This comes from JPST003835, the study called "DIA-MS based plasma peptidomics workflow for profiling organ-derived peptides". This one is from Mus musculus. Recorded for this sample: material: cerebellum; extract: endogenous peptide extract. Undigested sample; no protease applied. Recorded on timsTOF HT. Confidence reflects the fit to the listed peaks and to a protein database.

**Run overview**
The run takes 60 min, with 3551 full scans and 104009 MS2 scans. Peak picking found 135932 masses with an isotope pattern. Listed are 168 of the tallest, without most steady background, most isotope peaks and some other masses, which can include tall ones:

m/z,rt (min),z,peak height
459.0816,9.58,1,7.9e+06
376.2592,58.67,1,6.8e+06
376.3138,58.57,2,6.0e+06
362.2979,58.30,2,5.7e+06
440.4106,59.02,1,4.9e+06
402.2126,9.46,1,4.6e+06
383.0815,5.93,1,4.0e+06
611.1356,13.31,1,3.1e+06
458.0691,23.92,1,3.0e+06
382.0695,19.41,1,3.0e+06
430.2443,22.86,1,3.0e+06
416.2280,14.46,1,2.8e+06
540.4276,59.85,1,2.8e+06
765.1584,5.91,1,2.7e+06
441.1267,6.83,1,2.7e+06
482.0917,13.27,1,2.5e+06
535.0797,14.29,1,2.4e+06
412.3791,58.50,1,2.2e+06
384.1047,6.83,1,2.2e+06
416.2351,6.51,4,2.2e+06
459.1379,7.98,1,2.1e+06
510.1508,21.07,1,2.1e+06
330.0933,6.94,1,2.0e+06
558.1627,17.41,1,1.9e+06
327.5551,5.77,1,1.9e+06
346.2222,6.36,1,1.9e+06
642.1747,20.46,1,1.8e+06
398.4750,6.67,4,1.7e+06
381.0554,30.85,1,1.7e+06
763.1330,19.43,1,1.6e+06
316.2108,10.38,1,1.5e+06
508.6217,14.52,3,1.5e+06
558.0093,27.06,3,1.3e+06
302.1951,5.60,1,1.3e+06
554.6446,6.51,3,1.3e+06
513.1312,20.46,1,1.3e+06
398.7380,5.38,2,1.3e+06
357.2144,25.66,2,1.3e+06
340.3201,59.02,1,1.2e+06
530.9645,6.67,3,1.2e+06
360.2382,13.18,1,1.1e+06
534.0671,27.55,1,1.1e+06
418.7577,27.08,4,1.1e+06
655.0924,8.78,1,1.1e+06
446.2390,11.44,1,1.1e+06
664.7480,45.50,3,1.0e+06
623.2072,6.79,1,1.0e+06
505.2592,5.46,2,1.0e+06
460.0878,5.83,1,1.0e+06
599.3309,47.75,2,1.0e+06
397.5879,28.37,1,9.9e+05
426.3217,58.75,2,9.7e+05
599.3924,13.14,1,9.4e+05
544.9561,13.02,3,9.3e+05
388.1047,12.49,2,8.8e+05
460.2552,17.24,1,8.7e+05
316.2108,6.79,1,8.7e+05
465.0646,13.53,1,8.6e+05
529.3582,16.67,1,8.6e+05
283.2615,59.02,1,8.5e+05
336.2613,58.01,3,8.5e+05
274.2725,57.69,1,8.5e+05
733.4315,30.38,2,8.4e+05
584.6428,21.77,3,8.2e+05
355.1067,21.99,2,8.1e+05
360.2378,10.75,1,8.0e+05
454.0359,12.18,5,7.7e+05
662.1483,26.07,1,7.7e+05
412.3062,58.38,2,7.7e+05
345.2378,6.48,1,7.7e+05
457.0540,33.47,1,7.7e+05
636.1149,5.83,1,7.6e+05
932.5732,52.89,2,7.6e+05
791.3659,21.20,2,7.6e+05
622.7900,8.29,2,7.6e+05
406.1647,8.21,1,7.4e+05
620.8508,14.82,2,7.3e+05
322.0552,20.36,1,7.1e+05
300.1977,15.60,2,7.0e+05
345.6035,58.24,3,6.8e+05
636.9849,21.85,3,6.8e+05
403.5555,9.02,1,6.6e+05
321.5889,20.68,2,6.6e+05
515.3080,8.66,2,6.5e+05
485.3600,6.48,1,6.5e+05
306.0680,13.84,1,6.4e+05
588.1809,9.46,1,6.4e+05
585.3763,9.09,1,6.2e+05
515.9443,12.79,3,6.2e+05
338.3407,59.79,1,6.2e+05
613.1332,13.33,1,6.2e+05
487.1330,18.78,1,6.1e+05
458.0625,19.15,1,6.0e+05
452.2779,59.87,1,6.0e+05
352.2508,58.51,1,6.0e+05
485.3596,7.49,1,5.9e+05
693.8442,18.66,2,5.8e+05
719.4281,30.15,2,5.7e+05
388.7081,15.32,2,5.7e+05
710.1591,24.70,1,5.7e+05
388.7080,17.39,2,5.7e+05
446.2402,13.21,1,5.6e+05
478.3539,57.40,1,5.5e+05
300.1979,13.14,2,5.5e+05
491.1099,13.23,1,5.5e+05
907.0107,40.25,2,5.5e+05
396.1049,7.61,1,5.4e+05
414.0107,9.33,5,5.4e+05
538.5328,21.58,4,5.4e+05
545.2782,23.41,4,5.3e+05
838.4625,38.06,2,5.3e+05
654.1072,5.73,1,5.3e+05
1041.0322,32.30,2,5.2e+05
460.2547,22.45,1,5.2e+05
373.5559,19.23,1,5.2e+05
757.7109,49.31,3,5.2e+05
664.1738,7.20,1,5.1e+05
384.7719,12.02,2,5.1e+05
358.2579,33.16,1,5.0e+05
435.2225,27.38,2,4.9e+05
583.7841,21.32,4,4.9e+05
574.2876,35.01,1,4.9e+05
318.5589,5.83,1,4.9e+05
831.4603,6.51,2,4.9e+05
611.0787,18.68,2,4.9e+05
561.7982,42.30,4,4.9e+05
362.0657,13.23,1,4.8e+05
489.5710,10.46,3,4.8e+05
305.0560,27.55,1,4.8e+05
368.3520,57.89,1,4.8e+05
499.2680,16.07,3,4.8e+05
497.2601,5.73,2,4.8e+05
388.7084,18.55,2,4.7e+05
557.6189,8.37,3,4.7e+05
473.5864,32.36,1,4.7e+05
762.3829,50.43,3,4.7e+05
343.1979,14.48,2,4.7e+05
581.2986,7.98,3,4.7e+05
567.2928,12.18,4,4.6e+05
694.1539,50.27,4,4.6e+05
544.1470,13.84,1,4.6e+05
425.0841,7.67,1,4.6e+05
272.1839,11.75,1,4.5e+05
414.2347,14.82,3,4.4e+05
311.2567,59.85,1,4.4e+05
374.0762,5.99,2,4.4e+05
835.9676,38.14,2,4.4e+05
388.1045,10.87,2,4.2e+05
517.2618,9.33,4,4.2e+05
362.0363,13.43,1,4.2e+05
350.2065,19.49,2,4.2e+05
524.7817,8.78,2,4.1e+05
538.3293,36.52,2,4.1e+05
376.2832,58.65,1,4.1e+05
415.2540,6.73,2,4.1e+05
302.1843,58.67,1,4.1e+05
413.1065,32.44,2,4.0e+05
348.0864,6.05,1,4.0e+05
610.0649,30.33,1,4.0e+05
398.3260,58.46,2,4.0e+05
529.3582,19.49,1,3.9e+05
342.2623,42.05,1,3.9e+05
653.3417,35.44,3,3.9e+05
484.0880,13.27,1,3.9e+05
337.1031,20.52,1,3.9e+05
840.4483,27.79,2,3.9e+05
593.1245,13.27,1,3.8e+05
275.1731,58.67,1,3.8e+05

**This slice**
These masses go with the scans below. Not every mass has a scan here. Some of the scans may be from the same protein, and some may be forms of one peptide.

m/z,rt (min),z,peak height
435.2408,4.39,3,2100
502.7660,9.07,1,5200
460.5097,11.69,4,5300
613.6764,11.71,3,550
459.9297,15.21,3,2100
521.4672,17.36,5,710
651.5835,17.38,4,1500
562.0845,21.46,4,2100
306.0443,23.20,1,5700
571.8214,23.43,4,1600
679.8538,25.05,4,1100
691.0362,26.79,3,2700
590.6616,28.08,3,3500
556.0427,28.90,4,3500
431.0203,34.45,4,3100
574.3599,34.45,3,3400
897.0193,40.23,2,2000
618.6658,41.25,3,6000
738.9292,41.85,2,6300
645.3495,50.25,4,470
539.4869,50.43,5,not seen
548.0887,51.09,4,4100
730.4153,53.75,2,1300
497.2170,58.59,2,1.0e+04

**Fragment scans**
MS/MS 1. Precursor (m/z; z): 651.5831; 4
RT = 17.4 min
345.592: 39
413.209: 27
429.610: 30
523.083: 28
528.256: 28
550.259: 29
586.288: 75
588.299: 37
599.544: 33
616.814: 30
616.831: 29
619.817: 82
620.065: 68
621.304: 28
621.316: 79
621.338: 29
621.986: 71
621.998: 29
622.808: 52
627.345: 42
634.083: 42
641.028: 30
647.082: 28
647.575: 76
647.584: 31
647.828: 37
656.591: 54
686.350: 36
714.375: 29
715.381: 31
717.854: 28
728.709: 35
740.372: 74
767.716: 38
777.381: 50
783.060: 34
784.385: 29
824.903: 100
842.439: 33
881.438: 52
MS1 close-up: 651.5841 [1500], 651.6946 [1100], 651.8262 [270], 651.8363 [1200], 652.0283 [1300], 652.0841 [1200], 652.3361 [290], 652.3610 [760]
Interpreted peaks: 586.288 is y5, 714.375 is y6 +K, 842.439 is y7 +Q, 616.814 is y10(2+) +YNI, 717.854 is y12(2+) +SD, 621.316 is y16(3+), 740.372 is y19(3+) +LED, 783.060 is y20(3+) +Q, 627.345 is b6, 686.350 is b13(2+), 824.903 is b15(2+) +YN, 550.259 is b15(3+), 881.438 is b16(2+) +I, 413.209 is y7-17(2+), 619.817 is b12-18(2+), 647.082 is p-18(4+)
Call: AGKQLEDGRTLSDYNIQKESTLH, 0.90

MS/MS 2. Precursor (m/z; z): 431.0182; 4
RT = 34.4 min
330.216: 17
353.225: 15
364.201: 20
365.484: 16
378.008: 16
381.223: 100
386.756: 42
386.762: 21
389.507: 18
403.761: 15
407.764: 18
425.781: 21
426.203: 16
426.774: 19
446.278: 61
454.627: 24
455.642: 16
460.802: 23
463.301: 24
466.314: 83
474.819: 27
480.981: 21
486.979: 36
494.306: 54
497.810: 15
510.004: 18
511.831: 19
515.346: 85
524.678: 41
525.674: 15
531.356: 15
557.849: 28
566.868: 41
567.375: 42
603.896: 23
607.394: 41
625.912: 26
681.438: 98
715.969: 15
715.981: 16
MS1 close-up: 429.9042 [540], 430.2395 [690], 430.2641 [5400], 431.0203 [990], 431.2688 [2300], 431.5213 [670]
Interpreted peaks: 381.223 is b3 +(-17.03)-QLR, 494.306 is b4 +L, 607.394 is b5 +L, 446.278 is b7(2+) +QR, 566.868 is b9(2+) +LK, 681.438 is b11(2+) +TK, 454.627 is b11(3+), 486.979 is b12(3+) +P, 524.678 is b13(3+) +L, 364.201 is b3-17, 353.225 is a3, 466.314 is a4, 567.375 is b9(2+) M+1
Call: (-17.03)-QLRLLQRLKTKPLM, 0.90

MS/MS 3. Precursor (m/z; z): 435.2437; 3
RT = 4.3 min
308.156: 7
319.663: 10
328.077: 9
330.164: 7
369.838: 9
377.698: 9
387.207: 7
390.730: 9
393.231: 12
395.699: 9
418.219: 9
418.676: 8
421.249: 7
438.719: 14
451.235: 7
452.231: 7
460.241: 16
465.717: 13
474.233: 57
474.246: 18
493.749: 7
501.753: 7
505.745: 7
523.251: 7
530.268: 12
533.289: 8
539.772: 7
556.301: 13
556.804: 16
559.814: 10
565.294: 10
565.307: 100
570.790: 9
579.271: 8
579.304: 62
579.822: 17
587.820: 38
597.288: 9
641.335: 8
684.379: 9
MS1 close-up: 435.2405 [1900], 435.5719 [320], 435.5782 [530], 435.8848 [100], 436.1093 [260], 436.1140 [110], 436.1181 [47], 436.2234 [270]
Interpreted peaks: 393.231 is y8(2+), 438.719 is b9(2+), 474.233 is b10(2+) +A, 579.304 is b12(2+) +PL, 465.717 is b10-17(2+), 570.790 is b12-17(2+)
Call: STRSSSGGRAPLK, 0.90

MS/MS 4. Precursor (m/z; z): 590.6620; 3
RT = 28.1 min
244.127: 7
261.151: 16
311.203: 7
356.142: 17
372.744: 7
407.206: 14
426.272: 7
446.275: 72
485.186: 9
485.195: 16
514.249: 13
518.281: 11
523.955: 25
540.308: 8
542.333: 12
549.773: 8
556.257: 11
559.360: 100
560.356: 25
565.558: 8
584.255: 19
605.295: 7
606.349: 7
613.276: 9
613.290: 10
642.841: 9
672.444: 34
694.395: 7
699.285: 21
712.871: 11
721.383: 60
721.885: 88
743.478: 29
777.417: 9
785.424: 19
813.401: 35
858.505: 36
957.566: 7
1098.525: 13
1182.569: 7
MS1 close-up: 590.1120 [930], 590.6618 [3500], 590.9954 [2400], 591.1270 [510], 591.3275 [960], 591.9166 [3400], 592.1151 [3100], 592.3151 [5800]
Interpreted peaks: 261.151 is y2 +NK, 446.275 is y4 +GK, 559.360 is y5 +L, 672.444 is y6 +L, 743.478 is y7 +A, 858.505 is y8 +D, 957.566 is y9 +V, 721.383 is y13(2+), 785.424 is y14(2+) +K, 523.955 is y14(3+), 426.272 is b4, 813.401 is b7 +EEE, 407.206 is b7(2+), 514.249 is b9(2+) +VD, 1098.525 is b10 +A, 549.773 is b10(2+), 244.127 is y2-17, 542.333 is y5-17, 712.871 is y13-17(2+), 311.203 is b3-18, 485.186 is internal-PEEE, 584.255 is internal-PEEEV, 699.285 is internal-PEEEVD, 721.885 is y13(2+) M+1
Call: SLKPEEEVDALLGKNK, 0.99

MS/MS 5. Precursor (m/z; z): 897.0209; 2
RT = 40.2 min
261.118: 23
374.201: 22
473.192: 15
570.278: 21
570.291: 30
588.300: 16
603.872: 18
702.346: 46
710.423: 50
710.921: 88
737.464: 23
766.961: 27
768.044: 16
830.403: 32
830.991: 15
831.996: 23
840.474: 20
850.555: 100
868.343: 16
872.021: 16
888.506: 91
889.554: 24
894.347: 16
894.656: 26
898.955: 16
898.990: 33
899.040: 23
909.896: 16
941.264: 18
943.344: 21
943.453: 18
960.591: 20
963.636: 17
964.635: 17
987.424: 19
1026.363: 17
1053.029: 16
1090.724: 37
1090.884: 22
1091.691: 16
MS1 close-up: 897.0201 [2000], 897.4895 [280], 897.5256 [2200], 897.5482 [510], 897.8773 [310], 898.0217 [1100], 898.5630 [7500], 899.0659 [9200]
Interpreted peaks: 261.118 is y2 +QN, 374.201 is y3 +L, 588.300 is y5 +VD, 702.346 is y6 +N, 830.403 is y7 +Q, 840.474 is y15(2+), 737.464 is b7, 850.555 is b8 +I, 963.636 is b9 +L, 1091.691 is b10 +Q, 710.423 is b13(2+) +NVD, 766.961 is b14(2+) +L, 830.991 is b15(2+) +Q, 570.291 is y5-18, 888.506 is p-17(2+), 964.635 is b9 M+1
Call: IPSRVALILQNVDLQN, 0.99

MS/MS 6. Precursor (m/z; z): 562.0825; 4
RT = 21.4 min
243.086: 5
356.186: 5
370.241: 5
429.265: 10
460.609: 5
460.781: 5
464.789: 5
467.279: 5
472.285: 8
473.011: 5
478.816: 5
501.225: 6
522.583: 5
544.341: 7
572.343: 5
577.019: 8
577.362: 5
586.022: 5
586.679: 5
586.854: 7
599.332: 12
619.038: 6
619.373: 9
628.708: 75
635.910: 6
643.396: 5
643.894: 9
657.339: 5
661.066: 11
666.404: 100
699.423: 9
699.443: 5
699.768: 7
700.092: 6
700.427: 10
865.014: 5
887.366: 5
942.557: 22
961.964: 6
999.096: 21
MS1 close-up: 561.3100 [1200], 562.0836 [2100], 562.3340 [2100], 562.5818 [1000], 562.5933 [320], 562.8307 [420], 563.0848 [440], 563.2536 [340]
Interpreted peaks: 478.816 is b9(2+), 586.854 is b11(2+) +ES, 643.396 is b12(2+) +I, 429.265 is b12(3+), 700.427 is b13(2+) +N, 467.279 is b13(3+), 586.022 is b16(3+) +SRL, 942.557 is b17(2+) +Q, 628.708 is b17(3+), 999.096 is b18(2+) +L, 666.404 is b18(3+), 699.423 is b19(3+) +V, 370.241 is b7-17(2+)
Call: AAKKTKKSLESINSRLQLVM, 0.90

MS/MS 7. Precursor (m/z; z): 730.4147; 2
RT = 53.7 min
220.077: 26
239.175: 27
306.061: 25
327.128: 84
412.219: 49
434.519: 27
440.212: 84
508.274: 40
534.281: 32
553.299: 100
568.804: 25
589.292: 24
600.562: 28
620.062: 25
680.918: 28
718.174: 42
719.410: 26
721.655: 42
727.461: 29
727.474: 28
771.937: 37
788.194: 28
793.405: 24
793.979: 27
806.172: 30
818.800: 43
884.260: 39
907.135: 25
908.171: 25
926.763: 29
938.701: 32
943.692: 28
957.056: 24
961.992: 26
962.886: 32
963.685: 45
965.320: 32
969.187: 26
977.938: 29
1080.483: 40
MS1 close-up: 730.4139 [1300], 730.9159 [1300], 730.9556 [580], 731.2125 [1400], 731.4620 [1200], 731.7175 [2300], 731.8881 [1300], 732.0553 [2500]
Interpreted peaks: 327.128 is b3 +(-17.03)-QTN, 440.212 is b4 +L, 553.299 is b5 +I, 412.219 is a4
Call: (-17.03)-QTNLILQTFKTVA, 0.75

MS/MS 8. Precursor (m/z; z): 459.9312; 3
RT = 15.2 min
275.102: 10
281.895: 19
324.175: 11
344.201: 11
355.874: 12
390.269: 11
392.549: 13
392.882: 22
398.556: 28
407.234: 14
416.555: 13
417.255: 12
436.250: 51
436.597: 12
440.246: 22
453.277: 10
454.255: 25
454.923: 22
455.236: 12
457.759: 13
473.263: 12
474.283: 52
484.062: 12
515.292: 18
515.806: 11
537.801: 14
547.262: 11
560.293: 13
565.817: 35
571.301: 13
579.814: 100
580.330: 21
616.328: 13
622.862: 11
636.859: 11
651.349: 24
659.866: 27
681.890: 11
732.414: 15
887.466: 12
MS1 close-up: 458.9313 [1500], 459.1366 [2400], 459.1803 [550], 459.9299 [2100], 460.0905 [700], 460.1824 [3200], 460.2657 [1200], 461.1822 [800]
Interpreted peaks: 651.349 is y5, 537.801 is y9(2+), 417.255 is b3 +RFL, 474.283 is b4 +G, 887.466 is y7-17, 515.292 is b8-17(2+), 579.814 is b9-17(2+), 454.255 is p-17(3+)
Call: RFLGPRYRELA, 0.70

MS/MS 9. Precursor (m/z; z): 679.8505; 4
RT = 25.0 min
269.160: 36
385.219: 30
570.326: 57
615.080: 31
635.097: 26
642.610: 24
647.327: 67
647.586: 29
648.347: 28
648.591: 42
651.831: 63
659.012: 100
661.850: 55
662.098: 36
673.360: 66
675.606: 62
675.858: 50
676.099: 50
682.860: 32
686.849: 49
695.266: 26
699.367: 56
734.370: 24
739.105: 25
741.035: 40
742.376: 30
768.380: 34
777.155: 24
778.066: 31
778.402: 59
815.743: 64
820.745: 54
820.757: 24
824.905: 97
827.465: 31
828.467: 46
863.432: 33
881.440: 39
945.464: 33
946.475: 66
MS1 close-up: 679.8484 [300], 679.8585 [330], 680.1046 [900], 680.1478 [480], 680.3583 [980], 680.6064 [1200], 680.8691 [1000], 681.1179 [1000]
Compared with scan 1, this peptide measures about 113.07 Da heavier. The peaks in common include that scan's b15(2+) and b16(2+). Shifted by that mass, divided by the ion's charge: that scan's y5 to 699.367 (y6 here), y10(2+) to 673.360 (y11(2+) here), y16(3+) to 659.012 (y17(3+) here), y19(3+) to 778.066 (y20(3+) here), y20(3+) to 820.745 (y21(3+) here).
Interpreted peaks: 269.160 is y2 +HL, 570.326 is y5 +STL, 699.367 is y6 +E, 827.465 is y7 +K, 673.360 is y11(2+), 659.012 is y17(3+), 778.066 is y20(3+) +LED, 820.745 is y21(3+) +Q, 863.432 is y22(3+) +K, 662.098 is y23(4+) +G, 385.219 is b4, 742.376 is b7 +LED, 824.905 is b15(2+), 881.440 is b16(2+) +I, 945.464 is b17(2+) +Q, 675.606 is p-17(4+), 675.858 is p-17(4+) M+1, 778.402 is y20(3+) M+1
Call: AGKQLEDGRTLSDYNIQKESTLHL, 0.90

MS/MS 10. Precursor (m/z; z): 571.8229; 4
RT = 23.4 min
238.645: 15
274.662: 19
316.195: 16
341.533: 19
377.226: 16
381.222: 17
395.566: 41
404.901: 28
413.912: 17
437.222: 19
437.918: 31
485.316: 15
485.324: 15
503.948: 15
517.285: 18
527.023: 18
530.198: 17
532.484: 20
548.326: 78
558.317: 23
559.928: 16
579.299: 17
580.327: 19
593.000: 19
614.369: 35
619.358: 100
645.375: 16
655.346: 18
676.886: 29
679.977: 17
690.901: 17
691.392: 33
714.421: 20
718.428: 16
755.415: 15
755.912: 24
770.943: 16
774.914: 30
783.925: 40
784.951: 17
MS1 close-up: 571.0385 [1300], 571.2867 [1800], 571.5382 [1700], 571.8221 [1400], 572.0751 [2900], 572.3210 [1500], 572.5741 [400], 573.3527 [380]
Interpreted peaks: 548.326 is y4, 274.662 is y4(2+), 619.358 is y5 +A, 718.428 is y6 +V, 485.316 is b4, 614.369 is b5 +E, 381.222 is b6(2+) +F, 558.317 is b9(2+) +PRT, 404.901 is b10(3+) +P, 690.901 is b12(2+) +PA, 755.415 is b13(2+) +E, 503.948 is b13(3+), 783.925 is b14(2+) +G, 774.914 is b14-18(2+), 755.912 is b13(2+) M+1
Call: RSLKEFPRTPPAEGVAPRLY, 0.99

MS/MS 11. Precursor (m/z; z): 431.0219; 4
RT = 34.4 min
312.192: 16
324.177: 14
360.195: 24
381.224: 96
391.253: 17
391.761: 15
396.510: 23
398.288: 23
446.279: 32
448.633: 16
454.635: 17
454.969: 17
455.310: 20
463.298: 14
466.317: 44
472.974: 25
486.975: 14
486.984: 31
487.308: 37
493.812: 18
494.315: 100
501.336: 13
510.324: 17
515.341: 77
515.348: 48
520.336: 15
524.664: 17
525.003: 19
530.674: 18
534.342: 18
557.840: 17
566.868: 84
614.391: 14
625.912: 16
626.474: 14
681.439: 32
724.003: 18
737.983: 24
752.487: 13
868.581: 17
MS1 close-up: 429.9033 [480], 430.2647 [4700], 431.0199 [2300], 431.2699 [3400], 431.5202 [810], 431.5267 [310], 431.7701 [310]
The same precursor as scan 2 and at about the same time. Recurring here: scan 2's b3, b4, b7(2+), b9(2+), b11(2+) and b12(3+).
Interpreted peaks: 360.195 is y3 +PLM, 493.812 is y8(2+), 557.840 is y9(2+) +Q, 614.391 is y10(2+) +L, 381.224 is b3 +(-17.03)-QLR, 494.315 is b4 +L, 446.279 is b7(2+) +LQR, 566.868 is b9(2+) +LK, 681.439 is b11(2+) +TK, 486.984 is b12(3+) +P, 398.288 is internal-RLK
Call: (-17.03)-QLRLLQRLKTKPLM, 0.99

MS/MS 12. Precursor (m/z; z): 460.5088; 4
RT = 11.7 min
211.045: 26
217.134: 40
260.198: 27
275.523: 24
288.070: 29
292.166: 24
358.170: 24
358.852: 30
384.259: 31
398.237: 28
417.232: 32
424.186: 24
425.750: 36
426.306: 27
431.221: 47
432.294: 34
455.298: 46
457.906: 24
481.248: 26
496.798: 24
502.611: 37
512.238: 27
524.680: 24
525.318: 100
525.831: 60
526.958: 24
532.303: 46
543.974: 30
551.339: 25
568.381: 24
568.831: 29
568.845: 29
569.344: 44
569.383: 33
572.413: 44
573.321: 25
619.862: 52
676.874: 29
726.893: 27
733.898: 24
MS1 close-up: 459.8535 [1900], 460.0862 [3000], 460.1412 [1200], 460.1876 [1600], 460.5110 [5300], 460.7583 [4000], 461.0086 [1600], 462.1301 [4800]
Interpreted peaks: 260.198 is y2 +LK, 572.413 is y5 +KAL, 432.294 is y7(2+) +YK, 525.318 is y9(2+) +GE, 568.831 is y10(2+) +S, 676.874 is y12(2+) +DT, 733.898 is y13(2+) +N, 532.303 is y14(3+) +K, 426.306 is y4-18, 217.134 is a2, 358.170 is internal-KND
Call: MIKNDTSGEYKKALLK, 0.99

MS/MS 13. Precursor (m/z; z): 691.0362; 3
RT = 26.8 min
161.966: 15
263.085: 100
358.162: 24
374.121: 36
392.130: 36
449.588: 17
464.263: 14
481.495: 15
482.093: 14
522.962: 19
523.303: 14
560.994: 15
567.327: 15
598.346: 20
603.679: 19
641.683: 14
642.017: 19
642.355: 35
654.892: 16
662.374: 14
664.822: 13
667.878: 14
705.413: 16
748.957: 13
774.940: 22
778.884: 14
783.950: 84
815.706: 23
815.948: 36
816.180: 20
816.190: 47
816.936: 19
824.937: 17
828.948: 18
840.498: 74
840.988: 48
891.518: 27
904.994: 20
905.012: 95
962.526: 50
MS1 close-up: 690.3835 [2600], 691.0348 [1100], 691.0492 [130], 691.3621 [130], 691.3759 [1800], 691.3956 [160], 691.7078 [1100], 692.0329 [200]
Interpreted peaks: 263.085 is y2 +DE, 392.130 is y3 +E, 567.327 is b5, 783.950 is b15(2+), 840.498 is b16(2+) +L, 905.012 is b17(2+) +E, 962.526 is b18(2+) +D, 374.121 is y3-18, 774.940 is b15-18(2+), 358.162 is internal-LED
Call: TLKSHLTDKGILTSALEDE, 0.90

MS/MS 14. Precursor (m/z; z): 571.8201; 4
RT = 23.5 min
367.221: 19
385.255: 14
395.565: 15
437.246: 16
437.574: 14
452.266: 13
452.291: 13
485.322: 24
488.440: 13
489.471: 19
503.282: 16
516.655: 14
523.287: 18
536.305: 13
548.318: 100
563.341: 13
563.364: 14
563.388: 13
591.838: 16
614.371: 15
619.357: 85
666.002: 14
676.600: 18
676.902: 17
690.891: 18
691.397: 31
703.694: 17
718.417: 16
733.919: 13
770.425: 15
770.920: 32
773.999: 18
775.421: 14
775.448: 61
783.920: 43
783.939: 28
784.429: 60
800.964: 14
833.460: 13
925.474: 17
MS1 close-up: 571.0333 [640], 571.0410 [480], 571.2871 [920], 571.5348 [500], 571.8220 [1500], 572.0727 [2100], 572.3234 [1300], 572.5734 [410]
The same precursor as scan 10 and at about the same time. Recurring here: that scan's b4, b5, b12(2+), b14(2+), y4, y5 and y6.
Interpreted peaks: 548.318 is y4, 619.357 is y5 +A, 718.417 is y6 +V, 775.448 is y7 +G, 485.322 is b4, 614.371 is b5 +E, 437.246 is b11(3+), 690.891 is b12(2+) +A, 783.920 is b14(2+) +EG, 833.460 is b15(2+) +V, 775.421 is b14-17(2+), 784.429 is b14(2+) M+1
Call: RSLKEFPRTPPAEGVAPRLY, 0.90

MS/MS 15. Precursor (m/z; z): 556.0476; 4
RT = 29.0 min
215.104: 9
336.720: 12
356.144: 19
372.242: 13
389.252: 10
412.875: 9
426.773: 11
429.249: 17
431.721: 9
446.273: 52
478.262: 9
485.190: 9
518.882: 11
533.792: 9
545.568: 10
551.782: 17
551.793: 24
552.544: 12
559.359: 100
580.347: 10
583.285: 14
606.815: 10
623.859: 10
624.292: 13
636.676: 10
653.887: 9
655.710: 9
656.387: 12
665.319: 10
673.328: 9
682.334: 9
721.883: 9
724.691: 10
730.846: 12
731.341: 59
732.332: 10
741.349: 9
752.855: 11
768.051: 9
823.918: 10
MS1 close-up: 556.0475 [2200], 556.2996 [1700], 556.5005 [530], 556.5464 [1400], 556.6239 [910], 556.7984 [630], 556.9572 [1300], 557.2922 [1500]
Interpreted peaks: 389.252 is y3 +KNK, 446.273 is y4 +G, 559.359 is y5 +L, 336.720 is y6(2+) +L, 372.242 is y7(2+) +A, 682.334 is b11(2+), 429.249 is y4-17, 624.292 is b10-17(2+), 673.328 is b11-18(2+), 730.846 is b12-18(2+), 731.341 is b12-17(2+), 551.793 is p-17(4+), 215.104 is internal-VD, 356.144 is internal-PEE, 485.190 is internal-PEEE
Call: QWHSLKPEEEVDALLGKNK, 0.90

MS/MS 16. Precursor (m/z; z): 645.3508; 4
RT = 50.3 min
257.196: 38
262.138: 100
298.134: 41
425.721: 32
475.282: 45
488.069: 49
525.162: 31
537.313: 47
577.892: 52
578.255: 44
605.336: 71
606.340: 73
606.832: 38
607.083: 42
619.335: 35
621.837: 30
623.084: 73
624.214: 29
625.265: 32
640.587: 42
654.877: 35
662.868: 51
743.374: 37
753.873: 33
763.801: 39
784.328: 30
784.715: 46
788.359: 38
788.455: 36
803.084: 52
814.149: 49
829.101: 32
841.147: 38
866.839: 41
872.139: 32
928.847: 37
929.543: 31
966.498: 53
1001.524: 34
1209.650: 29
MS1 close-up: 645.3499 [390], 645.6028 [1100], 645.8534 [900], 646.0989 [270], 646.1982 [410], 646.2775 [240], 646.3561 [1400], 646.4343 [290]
Interpreted peaks: 262.138 is y2 +KD, 537.313 is y4 +FK, 475.282 is y8(2+), 1209.650 is y10 +PY, 605.336 is y10(2+), 654.877 is y11(2+) +V, 743.374 is b6
Call: ATDWRLILDWVPYINGKFKKD, 0.90

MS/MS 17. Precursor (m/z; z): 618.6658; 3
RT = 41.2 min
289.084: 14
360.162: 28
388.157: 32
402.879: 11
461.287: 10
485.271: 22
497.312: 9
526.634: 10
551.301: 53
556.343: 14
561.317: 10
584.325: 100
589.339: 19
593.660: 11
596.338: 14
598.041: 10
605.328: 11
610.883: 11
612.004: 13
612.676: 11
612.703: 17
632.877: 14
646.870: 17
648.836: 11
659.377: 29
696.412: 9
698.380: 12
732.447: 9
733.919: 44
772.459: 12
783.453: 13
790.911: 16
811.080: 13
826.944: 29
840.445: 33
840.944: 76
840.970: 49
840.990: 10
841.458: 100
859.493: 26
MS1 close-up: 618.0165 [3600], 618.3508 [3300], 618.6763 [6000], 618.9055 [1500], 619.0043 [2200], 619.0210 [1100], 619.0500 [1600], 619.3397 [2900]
Interpreted peaks: 659.377 is y7, 772.459 is y8 +I, 859.493 is y9 +S, 596.338 is y12(2+) +KGF, 733.919 is y14(2+) +FK, 783.453 is y15(2+) +V, 840.970 is y16(2+) +D, 289.084 is b2 +(+42.01)-MD, 388.157 is b3 +V, 790.911 is b14(2+), 840.445 is b15(2+) +V, 360.162 is a3, 461.287 is internal-FKKG
Call: (+42.01)-MDVFKKGFSIAKEGVVG, 0.99

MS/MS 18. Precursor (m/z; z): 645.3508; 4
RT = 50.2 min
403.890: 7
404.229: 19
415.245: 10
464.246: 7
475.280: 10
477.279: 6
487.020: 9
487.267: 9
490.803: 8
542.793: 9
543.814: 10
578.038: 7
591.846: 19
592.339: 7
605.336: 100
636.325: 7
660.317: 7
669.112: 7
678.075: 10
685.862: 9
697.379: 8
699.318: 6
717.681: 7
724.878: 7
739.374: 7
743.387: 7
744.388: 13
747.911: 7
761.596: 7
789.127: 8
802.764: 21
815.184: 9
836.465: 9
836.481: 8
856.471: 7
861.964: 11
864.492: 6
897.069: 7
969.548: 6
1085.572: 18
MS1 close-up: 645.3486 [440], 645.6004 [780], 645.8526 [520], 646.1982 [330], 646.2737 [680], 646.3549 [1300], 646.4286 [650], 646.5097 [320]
The same precursor as scan 16 and at about the same time. The peaks in common include that scan's b6, y8(2+) and y10(2+).
Interpreted peaks: 836.465 is y7, 475.280 is y8(2+) +I, 605.336 is y10(2+) +PY, 403.890 is y10(3+), 747.911 is y12(2+) +WV, 861.964 is y14(2+) +LD, 802.764 is y19(3+), 743.387 is b6, 856.471 is b7 +I, 969.548 is b8 +L, 542.793 is b9(2+) +D, 724.878 is b12-18(2+)
Call: ATDWRLILDWVPYINGKFKKD, 0.90

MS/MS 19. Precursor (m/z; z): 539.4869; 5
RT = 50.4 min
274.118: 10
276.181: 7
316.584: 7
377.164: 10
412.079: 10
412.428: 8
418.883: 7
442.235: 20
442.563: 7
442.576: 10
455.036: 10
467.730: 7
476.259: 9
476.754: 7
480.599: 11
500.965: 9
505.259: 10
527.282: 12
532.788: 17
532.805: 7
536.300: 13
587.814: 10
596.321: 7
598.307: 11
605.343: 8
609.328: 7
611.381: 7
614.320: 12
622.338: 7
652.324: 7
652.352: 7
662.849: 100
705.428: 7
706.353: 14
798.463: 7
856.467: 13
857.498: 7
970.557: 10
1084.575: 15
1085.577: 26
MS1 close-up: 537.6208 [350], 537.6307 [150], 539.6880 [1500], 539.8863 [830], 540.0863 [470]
Against scan 16, this peptide measures about 115.02 Da heavier. Moved by the same mass, divided by the ion's charge: scan 16's y2 to 377.164 (y3 here), y4 to 652.324 (y5 here), y8(2+) to 532.788 (y9(2+) here), y10(2+) to 662.849 (y11(2+) here).
Interpreted peaks: 377.164 is y3 +KDD, 505.259 is y4 +K, 652.324 is y5 +F, 532.788 is y9(2+), 614.320 is y10(2+) +Y, 662.849 is y11(2+) +P, 442.235 is y11(3+), 856.467 is b7, 1084.575 is b9 +LD, 467.730 is y8-17(2+)
Call: ATDWRLILDWVPYINGKFKKDD, 0.90

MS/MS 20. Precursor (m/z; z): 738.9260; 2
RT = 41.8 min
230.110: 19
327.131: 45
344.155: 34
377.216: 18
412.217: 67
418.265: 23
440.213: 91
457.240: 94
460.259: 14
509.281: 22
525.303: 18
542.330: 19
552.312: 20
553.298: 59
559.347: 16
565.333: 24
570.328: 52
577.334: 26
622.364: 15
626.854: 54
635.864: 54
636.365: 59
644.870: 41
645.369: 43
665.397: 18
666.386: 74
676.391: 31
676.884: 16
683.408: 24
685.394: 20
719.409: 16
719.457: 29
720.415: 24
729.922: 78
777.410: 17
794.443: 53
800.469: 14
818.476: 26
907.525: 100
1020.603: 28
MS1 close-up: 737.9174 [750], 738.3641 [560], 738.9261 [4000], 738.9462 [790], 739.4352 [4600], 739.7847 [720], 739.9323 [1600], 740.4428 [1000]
Interpreted peaks: 418.265 is y4, 565.333 is y5 +F, 666.386 is y6 +T, 794.443 is y7 +Q, 907.525 is y8 +L, 1020.603 is y9 +I, 230.110 is b2 +QT, 344.155 is b3 +N, 457.240 is b4 +L, 570.328 is b5 +I, 683.408 is b6 +L, 644.870 is b11(2+), 777.410 is y7-17, 327.131 is b3-17, 440.213 is b4-17, 552.312 is b5-18, 553.298 is b5-17, 665.397 is b6-18, 635.864 is b11-18(2+), 636.365 is b11-17(2+), 685.394 is b12-18(2+), 542.330 is a5, 729.922 is p-18(2+), 377.216 is internal-TFK, 645.369 is b11(2+) M+1
Call: QTNLILQTFKTVA, 0.99

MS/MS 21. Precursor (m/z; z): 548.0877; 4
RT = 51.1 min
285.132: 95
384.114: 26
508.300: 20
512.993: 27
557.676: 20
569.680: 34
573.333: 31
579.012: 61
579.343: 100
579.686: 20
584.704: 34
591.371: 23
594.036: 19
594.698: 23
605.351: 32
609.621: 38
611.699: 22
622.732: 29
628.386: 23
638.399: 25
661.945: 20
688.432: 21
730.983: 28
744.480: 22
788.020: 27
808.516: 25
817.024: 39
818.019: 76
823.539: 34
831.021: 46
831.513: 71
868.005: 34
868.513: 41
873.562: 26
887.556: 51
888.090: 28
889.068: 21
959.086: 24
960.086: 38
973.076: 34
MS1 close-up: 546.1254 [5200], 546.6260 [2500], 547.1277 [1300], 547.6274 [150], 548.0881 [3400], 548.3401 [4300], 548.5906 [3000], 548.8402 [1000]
Interpreted peaks: 285.132 is b2 +FH, 868.005 is b15(2+), 579.012 is b15(3+), 973.076 is b17(2+) +PI, 579.343 is b15(3+) M+1, 868.513 is b15(2+) M+1
Call: FHTAPVRSLFLLRPVPILL, 0.45; LSLTGISLAGALGVKFVGLFII, 0.15

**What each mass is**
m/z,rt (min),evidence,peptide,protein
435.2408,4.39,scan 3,STRSSSGGRAPLK,Arhgef33
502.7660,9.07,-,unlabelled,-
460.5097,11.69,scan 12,MIKNDTSGEYKKALLK,Anxa6
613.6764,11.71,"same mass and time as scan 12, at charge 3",MIKNDTSGEYKKALLK,Anxa6
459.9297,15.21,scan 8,RFLGPRYRELA (uncertain),"Uqcr11, if the peptide is right"
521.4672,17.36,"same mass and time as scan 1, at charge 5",AGKQLEDGRTLSDYNIQKESTLH,Uba52 (or a close relative)
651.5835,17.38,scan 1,AGKQLEDGRTLSDYNIQKESTLH,Uba52 (or a close relative)
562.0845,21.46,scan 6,AAKKTKKSLESINSRLQLVM,Rpl30
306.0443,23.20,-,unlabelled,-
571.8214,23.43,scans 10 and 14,RSLKEFPRTPPAEGVAPRLY,Arhgef33
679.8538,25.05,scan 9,AGKQLEDGRTLSDYNIQKESTLHL,Uba52 (or a close relative)
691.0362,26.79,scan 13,TLKSHLTDKGILTSALEDE,Cds2
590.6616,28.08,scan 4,SLKPEEEVDALLGKNK,Syt2
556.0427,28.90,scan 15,QWHSLKPEEEVDALLGKNK,Syt2
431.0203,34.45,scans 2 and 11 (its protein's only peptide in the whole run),(-17.03)-QLRLLQRLKTKPLM,Itih5 (rests on one peptide)
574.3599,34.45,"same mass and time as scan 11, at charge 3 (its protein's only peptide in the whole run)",(-17.03)-QLRLLQRLKTKPLM,Itih5 (rests on one peptide)
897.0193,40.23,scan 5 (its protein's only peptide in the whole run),IPSRVALILQNVDLQN,Gbe1 (rests on one peptide)
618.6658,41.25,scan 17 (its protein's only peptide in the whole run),(+42.01)-MDVFKKGFSIAKEGVVG,Sncg (rests on one peptide)
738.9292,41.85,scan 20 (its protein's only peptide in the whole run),QTNLILQTFKTVA,Pdcd10 (rests on one peptide)
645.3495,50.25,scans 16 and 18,ATDWRLILDWVPYINGKFKKD,Uqcr11
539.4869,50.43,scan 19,ATDWRLILDWVPYINGKFKKDD,Uqcr11
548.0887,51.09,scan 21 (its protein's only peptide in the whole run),FHTAPVRSLFLLRPVPILL (only a guess),"Pisd, if the peptide is right (rests on one peptide)"
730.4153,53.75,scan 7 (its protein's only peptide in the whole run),(-17.03)-QTNLILQTFKTVA (uncertain),"Pdcd10, if the peptide is right (rests on one peptide)"
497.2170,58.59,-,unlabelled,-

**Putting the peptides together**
- Scans 1 and 9: 2 peptides of Ubiquitin-ribosomal protein eL40 fusion protein (Uba52, P62984). These scans cover residues 46-69 of its 128 residues. Each could also come from a close relative.
- Scans 3, 10 and 14: 2 peptides of Rho guanine nucleotide exchange factor 33 (Arhgef33, Q8BW86). These scans cover residues 716-748 of its 850 residues.
- Scans 4 and 15: 2 peptides of Synaptotagmin-2 (Syt2, P46097). These scans cover residues 404-422 of its 422 residues.
- Scans 16, 18 and 19: 2 peptides of Cytochrome b-c1 complex subunit 10 (Uqcr11, Q9CPX8). These scans cover residues 35-56 of its 56 residues. Scan 8 may belong here too.